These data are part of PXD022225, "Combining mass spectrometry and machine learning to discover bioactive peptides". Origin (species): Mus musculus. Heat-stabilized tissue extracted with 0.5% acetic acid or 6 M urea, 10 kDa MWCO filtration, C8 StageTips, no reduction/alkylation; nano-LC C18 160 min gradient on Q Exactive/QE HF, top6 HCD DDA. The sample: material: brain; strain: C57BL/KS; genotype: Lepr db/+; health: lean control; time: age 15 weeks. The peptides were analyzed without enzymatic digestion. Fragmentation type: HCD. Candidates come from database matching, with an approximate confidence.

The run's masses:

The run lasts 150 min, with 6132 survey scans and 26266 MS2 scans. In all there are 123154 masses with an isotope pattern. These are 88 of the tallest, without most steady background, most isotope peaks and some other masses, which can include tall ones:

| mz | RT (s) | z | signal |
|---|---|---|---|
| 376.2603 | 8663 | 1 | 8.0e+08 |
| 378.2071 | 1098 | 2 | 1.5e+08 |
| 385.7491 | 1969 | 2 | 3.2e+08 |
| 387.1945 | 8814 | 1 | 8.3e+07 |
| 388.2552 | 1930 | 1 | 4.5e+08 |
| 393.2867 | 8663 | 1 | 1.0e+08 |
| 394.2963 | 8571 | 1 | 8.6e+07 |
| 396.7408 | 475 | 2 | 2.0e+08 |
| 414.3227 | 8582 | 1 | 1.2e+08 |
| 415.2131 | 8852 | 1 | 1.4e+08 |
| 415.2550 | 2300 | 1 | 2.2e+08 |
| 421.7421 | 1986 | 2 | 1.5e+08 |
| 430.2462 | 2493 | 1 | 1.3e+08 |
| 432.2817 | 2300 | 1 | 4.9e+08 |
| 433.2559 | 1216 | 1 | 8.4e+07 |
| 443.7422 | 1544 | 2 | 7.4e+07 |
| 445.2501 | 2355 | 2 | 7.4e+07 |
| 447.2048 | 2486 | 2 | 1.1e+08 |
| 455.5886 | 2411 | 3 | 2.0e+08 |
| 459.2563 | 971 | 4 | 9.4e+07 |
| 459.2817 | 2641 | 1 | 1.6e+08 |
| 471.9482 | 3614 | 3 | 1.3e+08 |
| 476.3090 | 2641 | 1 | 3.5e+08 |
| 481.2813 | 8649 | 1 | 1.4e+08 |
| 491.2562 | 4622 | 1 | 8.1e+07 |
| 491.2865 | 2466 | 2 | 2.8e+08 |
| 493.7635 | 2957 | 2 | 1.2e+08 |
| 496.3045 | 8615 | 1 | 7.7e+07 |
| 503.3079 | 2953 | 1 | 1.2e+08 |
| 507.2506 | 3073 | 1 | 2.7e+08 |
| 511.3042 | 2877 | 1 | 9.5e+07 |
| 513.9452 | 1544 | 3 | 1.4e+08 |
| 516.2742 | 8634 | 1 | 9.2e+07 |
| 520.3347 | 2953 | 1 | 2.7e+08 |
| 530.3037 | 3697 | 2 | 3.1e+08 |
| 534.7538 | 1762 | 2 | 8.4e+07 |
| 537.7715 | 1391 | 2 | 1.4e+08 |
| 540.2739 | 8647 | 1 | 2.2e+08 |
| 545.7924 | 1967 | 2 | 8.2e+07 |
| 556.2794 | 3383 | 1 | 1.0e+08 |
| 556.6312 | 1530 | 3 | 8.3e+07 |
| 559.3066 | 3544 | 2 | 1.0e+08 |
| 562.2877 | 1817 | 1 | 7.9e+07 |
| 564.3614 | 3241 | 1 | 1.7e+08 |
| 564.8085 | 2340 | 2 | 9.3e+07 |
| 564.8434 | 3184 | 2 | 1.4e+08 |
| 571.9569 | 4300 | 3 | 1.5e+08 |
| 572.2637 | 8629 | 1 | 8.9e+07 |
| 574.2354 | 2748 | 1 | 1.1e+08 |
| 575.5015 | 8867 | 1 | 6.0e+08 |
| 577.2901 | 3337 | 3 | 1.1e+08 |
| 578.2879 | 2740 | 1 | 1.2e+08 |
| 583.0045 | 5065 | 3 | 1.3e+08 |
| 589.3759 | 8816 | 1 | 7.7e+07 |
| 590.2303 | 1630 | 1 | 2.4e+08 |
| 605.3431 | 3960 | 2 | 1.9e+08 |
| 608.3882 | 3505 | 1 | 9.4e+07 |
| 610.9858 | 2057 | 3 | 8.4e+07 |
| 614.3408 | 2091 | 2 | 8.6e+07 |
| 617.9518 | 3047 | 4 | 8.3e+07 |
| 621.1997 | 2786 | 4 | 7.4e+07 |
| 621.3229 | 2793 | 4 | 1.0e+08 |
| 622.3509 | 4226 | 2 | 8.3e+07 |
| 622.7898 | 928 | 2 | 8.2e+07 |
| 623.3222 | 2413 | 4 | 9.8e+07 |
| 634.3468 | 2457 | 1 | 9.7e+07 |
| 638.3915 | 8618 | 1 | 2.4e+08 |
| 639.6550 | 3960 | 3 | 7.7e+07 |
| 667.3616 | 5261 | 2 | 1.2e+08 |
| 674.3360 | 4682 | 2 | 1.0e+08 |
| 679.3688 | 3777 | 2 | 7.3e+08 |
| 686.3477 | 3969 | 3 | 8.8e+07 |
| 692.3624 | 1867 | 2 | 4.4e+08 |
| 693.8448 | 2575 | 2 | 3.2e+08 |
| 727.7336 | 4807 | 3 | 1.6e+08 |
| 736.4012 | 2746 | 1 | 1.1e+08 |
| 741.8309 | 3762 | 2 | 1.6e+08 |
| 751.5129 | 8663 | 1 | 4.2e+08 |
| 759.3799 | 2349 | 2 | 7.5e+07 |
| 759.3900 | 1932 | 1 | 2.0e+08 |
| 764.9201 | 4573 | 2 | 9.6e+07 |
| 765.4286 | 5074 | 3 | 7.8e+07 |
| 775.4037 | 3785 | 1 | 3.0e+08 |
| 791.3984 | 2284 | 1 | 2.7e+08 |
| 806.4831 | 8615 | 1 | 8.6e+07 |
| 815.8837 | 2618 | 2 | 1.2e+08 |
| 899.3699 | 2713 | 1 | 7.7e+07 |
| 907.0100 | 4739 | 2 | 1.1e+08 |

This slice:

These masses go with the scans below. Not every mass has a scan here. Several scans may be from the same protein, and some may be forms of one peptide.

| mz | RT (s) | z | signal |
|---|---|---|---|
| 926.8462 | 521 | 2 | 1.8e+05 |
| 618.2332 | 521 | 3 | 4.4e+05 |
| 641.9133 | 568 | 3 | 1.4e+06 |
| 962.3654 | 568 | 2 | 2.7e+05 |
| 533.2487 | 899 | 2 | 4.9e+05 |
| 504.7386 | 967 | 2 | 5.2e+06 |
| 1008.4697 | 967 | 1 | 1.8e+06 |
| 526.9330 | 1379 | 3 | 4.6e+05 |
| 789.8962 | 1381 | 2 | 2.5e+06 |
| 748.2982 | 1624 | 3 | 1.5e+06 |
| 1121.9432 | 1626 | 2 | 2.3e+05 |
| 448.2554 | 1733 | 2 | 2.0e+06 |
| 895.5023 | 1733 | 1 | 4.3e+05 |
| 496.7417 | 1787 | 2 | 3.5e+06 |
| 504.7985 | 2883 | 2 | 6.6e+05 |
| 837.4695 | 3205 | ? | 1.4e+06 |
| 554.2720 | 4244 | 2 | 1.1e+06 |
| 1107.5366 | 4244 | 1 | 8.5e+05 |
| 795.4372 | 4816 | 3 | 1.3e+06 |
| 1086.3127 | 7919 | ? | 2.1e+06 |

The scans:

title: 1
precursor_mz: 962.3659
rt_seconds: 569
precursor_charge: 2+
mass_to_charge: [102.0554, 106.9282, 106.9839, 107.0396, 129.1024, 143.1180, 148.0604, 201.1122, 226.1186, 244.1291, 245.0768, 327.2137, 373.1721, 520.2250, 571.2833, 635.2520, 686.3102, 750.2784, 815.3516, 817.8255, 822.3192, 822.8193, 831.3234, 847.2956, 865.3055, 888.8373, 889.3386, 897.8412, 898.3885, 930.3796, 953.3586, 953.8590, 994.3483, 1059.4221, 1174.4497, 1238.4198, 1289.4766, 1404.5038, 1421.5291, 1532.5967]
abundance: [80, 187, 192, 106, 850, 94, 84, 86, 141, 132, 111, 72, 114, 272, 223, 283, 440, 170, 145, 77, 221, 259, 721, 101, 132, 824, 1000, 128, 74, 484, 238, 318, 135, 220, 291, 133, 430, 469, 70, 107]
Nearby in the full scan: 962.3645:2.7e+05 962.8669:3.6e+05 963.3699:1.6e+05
Peak annotations: 889.3386 = b15²⁺ 13C, 888.8373 = b15²⁺, 831.3234 = b14²⁺, 930.3796 = b8, 1404.5038 = b12, 686.3102 = b6, 1289.4766 = b11, 953.8590 = p-NH3²⁺, 1174.4497 = b10, 635.2520 = y5, 520.2250 = y4, 822.8193 = b14-H2O²⁺ 13C, 953.3586 = p-H2O²⁺, 571.2833 = b5, 822.3192 = b14-H2O²⁺, 1059.4221 = b9, 750.2784 = y6, 815.3516 = b7, 994.3483 = y8, 1238.4198 = y10, 244.1291 = internal DK, 865.3055 = y7, 373.1721 = internal DKE, 245.0768 = y2-H2O, 1532.5967 = b13, 847.2956 = y7-H2O, 143.1180 = a2, 148.0604 = y1, 102.0554 = imm(E), 327.2137 = b3
Best hit: AVREDDEDEDDDKEDE
How sure: near certain

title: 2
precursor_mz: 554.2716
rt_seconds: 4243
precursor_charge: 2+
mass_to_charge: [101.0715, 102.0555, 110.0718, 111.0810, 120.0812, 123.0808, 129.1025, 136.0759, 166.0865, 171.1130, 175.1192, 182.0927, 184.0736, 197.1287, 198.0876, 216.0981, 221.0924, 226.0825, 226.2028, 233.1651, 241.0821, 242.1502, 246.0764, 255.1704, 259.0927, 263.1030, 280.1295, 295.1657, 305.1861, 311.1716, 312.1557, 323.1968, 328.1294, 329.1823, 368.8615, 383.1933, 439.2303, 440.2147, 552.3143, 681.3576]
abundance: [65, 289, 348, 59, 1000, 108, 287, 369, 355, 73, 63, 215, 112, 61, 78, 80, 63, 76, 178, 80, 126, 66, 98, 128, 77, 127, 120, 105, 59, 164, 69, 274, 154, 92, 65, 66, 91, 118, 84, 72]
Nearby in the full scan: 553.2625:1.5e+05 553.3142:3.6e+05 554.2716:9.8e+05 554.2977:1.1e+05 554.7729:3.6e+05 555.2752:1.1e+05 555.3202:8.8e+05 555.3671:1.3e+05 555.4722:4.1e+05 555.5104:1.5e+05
Peak annotations: 120.0812 = imm(F), 166.0865 = y1, 102.0555 = imm(E), 311.1716 = b3-H2O, 263.1030 = y2-NH3, 241.0821 = internal EE-H2O, 280.1295 = y2, 440.2147 = b5-NH3, 329.1823 = b3, 439.2303 = b5-H2O, 552.3143 = b6-H2O, 216.0981 = b2, 198.0876 = b2-H2O, 259.0927 = internal EE, 171.1130 = internal GL, 681.3576 = b7-H2O, 312.1557 = b3-NH3, 383.1933 = b4-NH3, 242.1502 = internal IAG, 101.0715 = a1
Best hit: QSIAGLEENF
How sure: very likely

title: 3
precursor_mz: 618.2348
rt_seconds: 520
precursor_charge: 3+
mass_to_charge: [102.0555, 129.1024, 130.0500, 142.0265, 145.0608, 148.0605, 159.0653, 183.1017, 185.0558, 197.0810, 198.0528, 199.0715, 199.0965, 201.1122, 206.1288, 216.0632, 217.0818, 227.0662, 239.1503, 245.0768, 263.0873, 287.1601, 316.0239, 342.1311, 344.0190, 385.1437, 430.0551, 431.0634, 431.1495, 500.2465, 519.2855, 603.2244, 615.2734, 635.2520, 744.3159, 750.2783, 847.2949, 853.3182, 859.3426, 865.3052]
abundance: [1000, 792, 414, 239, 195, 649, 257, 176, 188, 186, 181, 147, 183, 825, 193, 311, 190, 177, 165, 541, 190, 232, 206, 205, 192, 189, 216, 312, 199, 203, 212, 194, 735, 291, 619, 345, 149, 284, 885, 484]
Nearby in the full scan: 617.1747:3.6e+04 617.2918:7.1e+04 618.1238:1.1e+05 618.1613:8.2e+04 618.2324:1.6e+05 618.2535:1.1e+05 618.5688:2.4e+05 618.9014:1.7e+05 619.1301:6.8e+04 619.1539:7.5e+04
Relative to scan 1, this peptide measures about 71.03 Da lighter. The peaks in common include that scan's y1, y5, y6 and y7. Moved by the same mass, divided by the ion's charge: that scan's b5 to 500.2465 (b4 here), b6 to 615.2734 (b5 here), b7 to 744.3159 (b6 here), b8 to 859.3426 (b7 here), b15²⁺ to 853.3182 (b14²⁺ here).
Peak annotations: 102.0555 = imm(E), 859.3426 = b7, 615.2734 = b5, 148.0605 = y1, 744.3159 = b6, 245.0768 = y2-H2O, 865.3052 = y7, 130.0500 = y1-H2O, 750.2783 = y6, 635.2520 = y5, 853.3182 = b14²⁺, 500.2465 = b4, 263.0873 = y2, 239.1503 = b2-NH3, 847.2949 = y7-H2O
Best hit: VREDDEDEDDDKEDE
How sure: near certain

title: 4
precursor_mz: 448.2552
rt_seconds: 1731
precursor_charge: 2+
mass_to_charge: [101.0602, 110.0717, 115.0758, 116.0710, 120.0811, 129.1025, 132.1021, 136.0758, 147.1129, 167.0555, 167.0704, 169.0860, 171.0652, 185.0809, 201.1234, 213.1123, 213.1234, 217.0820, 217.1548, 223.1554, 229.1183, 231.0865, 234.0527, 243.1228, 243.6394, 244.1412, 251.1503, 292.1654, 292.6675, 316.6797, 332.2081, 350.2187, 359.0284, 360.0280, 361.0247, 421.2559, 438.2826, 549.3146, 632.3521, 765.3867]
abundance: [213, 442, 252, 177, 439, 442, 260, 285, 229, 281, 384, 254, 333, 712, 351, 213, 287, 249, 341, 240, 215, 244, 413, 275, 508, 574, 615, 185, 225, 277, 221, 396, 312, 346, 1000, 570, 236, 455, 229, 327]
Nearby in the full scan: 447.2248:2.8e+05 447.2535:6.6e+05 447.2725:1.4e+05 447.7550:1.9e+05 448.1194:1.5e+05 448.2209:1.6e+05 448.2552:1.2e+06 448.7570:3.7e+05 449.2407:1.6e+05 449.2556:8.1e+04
Peak annotations: 251.1503 = b2, 421.2559 = b4, 549.3146 = b5, 110.0717 = imm(H), 350.2187 = b3, 316.6797 = b6-H2O²⁺, 132.1021 = y1, 223.1554 = a2, 632.3521 = b6-H2O, 332.2081 = b3-H2O, 229.1183 = y2-NH3
Best hit: HLVAQTNL
How sure: near certain

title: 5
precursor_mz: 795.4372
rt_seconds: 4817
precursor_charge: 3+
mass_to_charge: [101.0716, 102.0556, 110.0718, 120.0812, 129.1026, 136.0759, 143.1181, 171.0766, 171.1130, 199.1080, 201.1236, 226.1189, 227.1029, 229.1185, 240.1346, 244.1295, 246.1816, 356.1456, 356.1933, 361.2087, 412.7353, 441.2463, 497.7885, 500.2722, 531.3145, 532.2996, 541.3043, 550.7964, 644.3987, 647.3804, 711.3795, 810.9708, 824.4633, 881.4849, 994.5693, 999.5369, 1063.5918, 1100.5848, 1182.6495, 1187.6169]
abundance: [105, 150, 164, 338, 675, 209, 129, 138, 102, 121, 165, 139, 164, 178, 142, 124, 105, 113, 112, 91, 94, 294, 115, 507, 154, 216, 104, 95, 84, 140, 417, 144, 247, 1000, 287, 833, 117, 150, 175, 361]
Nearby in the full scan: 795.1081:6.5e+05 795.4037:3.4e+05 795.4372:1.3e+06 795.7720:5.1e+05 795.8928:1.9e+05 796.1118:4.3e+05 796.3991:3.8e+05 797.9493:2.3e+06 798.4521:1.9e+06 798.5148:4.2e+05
Peak annotations: 881.4849 = b8, 120.0812 = imm(F), 994.5693 = b9, 532.2996 = y9²⁺, 136.0759 = imm(Y), 229.1185 = y2-NH3, 102.0556 = imm(E), 226.1189 = b3-H2O, 244.1295 = b3, 1063.5918 = y9
Best hit: TAAYIYVVIPETKGRTFVEIN
How sure: toss-up

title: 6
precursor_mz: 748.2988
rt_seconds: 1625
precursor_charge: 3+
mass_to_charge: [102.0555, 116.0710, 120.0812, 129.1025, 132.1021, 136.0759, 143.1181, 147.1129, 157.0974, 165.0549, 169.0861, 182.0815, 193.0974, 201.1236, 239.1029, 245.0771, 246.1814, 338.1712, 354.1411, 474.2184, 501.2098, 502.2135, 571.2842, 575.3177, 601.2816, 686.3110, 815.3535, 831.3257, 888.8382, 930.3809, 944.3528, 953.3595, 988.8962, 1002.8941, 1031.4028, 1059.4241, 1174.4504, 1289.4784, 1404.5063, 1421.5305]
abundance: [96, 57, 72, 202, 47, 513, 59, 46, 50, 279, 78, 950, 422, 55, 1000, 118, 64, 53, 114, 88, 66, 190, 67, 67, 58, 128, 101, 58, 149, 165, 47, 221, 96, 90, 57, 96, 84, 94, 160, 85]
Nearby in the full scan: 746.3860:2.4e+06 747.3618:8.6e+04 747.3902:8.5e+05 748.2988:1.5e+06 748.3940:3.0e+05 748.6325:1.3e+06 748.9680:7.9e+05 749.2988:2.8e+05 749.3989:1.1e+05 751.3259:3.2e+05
Against scan 1, this peptide measures about 319.16 Da heavier. Shared peaks include that scan's b7, b8, b9, b10, b11, b12, b14²⁺ and b15²⁺.
Peak annotations: 239.1029 = y2, 182.0815 = y1, 136.0759 = imm(Y), 953.3595 = b16²⁺, 129.1025 = internal VG-CO, 502.2135 = internal KEDE, 930.3809 = b8, 1404.5063 = b12, 888.8382 = b15²⁺, 686.3110 = b6, 245.0771 = internal ED, 815.3535 = b7, 102.0555 = imm(E), 1059.4241 = b9, 1289.4784 = b11, 1002.8941 = b17²⁺, 1174.4504 = b10, 571.2842 = b5, 143.1181 = a2, 831.3257 = b14²⁺, 1031.4028 = b18²⁺, 338.1712 = y3, 157.0974 = internal VG, 944.3528 = b16-H2O²⁺
Best hit: AVREDDEDEDDDKEDEVGY
How sure: near certain

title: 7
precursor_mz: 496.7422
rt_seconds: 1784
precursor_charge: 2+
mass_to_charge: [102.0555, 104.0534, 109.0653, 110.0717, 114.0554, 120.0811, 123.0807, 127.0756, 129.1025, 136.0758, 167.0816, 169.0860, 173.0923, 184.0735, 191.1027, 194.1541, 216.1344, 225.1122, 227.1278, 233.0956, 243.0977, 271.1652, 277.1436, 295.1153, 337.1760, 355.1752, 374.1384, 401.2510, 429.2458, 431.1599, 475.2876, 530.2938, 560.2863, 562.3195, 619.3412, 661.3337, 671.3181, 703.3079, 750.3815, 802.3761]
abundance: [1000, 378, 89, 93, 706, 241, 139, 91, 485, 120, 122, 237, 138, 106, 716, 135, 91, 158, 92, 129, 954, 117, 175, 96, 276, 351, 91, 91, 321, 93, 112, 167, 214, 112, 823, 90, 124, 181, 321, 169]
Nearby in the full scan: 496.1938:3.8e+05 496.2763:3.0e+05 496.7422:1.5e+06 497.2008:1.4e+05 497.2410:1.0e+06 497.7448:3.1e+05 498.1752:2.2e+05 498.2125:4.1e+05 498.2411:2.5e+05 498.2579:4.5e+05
Peak annotations: 102.0555 = imm(E), 243.0977 = b2, 619.3412 = y7, 191.1027 = y2, 114.0554 = b1, 104.0534 = imm(M), 750.3815 = y8, 703.3079 = b7, 802.3761 = b8, 173.0923 = y2-H2O, 475.2876 = y5, 562.3195 = y6, 431.1599 = b4, 374.1384 = b3, 216.1344 = internal SK
Best hit: [+42.0106]-AEMGSKGVTA
How sure: near certain

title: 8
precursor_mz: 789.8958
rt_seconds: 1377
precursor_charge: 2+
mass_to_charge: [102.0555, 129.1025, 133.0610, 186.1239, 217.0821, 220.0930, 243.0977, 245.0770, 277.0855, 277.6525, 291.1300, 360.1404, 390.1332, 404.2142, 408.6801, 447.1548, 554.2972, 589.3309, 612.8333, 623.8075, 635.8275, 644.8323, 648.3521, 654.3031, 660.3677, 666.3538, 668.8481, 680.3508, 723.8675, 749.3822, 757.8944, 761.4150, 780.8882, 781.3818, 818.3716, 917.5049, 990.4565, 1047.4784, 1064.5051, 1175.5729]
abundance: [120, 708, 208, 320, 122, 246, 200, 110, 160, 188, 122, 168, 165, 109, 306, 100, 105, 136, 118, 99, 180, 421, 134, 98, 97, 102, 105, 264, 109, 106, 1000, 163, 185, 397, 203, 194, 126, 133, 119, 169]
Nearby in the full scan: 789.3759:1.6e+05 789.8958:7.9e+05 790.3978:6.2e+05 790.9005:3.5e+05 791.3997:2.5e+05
Peak annotations: 757.8944 = p-CH4SO²⁺, 644.8323 = b13²⁺, 781.3818 = p-NH3²⁺, 186.1239 = internal KG, 680.3508 = b14²⁺, 220.0930 = y2, 133.0610 = y1, 818.3716 = b8, 243.0977 = b2, 917.5049 = y10, 780.8882 = p-H2O²⁺, 635.8275 = b13-H2O²⁺, 1175.5729 = b12, 390.1332 = b3, 761.4150 = y8, 277.0855 = internal EM[+15.9949], 589.3309 = y6, 1047.4784 = b11, 990.4565 = b10, 291.1300 = y3, 102.0555 = imm(E), 404.2142 = y4, 723.8675 = b15²⁺, 668.8481 = y14²⁺, 447.1548 = b4, 660.3677 = y7
Best hit: [+42.0106]-AEM[+15.9949]GSKGVTAGKIASN
How sure: near certain

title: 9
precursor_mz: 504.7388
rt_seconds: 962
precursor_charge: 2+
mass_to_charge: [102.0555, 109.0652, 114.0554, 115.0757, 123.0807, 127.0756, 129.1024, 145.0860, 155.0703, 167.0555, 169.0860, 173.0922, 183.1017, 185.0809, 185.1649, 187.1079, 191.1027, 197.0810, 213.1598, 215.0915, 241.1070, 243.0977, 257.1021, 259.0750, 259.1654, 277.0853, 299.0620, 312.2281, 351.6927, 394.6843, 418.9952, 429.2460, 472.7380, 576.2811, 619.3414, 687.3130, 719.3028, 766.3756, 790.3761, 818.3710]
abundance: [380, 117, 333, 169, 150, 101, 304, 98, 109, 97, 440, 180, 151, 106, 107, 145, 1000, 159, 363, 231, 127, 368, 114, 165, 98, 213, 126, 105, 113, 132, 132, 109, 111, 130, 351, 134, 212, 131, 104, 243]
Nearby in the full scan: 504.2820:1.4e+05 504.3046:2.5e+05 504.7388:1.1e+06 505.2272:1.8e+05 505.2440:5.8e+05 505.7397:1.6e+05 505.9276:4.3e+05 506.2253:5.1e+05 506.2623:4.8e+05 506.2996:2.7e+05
Compared with scan 7, this peptide measures about 15.99 Da heavier. Shared peaks include scan 7's b1, b2, y2 and y7. Shifted by that mass: that scan's b7 to 719.3028, b8 to 818.3710, y8 to 766.3756.
Peak annotations: 191.1027 = y2, 102.0555 = imm(E), 243.0977 = b2, 619.3414 = y7, 114.0554 = b1, 818.3710 = b8, 719.3028 = b7, 173.0922 = y2-H2O, 766.3756 = y8, 472.7380 = p-CH4SO²⁺, 790.3761 = a8
Best hit: [+42.0106]-AEM[+15.9949]GSKGVTA
How sure: near certain

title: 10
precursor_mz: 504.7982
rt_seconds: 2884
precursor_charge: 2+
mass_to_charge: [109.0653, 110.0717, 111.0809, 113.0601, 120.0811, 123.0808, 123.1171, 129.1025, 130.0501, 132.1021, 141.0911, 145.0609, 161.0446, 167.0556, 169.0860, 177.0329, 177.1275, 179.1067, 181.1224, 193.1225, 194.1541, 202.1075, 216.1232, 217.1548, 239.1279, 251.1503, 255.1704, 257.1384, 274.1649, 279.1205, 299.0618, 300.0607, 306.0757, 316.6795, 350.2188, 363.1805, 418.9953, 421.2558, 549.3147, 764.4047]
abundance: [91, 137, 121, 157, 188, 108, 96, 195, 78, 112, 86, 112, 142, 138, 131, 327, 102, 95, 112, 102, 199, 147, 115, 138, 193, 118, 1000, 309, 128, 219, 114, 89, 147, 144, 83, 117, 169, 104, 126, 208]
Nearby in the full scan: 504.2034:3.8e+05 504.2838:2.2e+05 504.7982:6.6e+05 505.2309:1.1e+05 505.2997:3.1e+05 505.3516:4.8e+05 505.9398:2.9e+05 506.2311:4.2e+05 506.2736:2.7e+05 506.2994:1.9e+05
Against scan 4, the neutral mass is about 113.09 Da heavier. The peaks in common include that scan's b2, b3, b4, b5 and y1.
Peak annotations: 764.4047 = b7, 316.6795 = b6-H2O²⁺, 110.0717 = imm(H), 549.3147 = b5, 251.1503 = b2, 132.1021 = y1, 421.2558 = b4, 350.2188 = b3
Best hit: HLVAQTNLL
How sure: near certain

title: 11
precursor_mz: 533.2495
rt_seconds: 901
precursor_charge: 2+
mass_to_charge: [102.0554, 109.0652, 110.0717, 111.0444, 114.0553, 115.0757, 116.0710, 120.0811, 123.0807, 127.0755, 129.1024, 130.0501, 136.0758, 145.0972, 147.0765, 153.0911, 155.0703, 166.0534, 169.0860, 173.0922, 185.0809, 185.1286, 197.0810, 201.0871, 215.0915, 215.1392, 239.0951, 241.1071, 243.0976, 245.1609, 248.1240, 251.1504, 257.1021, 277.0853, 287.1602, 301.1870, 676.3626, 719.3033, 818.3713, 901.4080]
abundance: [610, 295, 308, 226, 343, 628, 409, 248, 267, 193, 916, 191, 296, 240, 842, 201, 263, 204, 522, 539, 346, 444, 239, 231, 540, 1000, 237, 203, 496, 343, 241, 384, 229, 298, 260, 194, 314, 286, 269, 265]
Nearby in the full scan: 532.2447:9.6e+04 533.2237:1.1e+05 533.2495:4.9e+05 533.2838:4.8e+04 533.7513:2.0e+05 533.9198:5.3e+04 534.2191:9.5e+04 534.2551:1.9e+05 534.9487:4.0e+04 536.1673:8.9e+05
Compared with scan 9, the neutral mass is about 57.02 Da heavier. The peaks in common include scan 9's b1, b2, b7 and b8. Moved by the same mass: scan 9's y2 to 248.1240 (y3 here), y7 to 676.3626 (y8 here).
Peak annotations: 147.0765 = y2, 102.0554 = imm(E), 243.0976 = b2, 114.0553 = b1, 676.3626 = y8, 719.3033 = b7, 818.3713 = b8, 901.4080 = b9-H2O, 248.1240 = y3
Best hit: [+42.0106]-AEM[+15.9949]GSKGVTAG
How sure: very likely

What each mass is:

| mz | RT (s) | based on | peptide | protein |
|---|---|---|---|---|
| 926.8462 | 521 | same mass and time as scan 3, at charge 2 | VREDDEDEDDDKEDE | Spock1 |
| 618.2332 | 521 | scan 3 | VREDDEDEDDDKEDE | Spock1 |
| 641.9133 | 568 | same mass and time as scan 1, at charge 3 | AVREDDEDEDDDKEDE | Spock1 |
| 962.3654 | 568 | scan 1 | AVREDDEDEDDDKEDE | Spock1 |
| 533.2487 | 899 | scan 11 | [+42.0106]-AEM[+15.9949]GSKGVTAG | Bin1 |
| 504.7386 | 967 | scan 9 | [+42.0106]-AEM[+15.9949]GSKGVTA | Bin1 |
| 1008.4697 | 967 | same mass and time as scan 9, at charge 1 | [+42.0106]-AEM[+15.9949]GSKGVTA | Bin1 |
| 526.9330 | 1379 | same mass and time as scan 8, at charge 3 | [+42.0106]-AEM[+15.9949]GSKGVTAGKIASN | Bin1 |
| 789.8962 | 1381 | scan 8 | [+42.0106]-AEM[+15.9949]GSKGVTAGKIASN | Bin1 |
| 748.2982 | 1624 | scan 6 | AVREDDEDEDDDKEDEVGY | Spock1 |
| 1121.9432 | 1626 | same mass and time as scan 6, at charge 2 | AVREDDEDEDDDKEDEVGY | Spock1 |
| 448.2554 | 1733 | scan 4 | HLVAQTNL | Bin1 |
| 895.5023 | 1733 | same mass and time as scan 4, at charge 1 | HLVAQTNL | Bin1 |
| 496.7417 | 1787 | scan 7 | [+42.0106]-AEMGSKGVTA | Bin1 |
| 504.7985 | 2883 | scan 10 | HLVAQTNLL | Bin1 |
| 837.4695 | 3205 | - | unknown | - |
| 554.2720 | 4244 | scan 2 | QSIAGLEENF | Bin1 |
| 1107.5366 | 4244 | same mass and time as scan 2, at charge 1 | QSIAGLEENF | Bin1 |
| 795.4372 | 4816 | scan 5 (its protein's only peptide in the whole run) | TAAYIYVVIPETKGRTFVEIN (uncertain) | Slc2a7, if the peptide is right (rests on one peptide) |
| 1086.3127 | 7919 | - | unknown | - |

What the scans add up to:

- Scans 1, 3 and 6: 3 peptides of Testican-1 (Spock1, Q62288). These scans cover residues 422-440 of its 442 residues.
- Scans 2, 4, 7, 8, 9, 10 and 11: 6 peptides of Myc box-dependent-interacting protein 1 (Bin1, O08539). These scans cover residues 2-17, 193-201 and 243-252 of its 588 residues.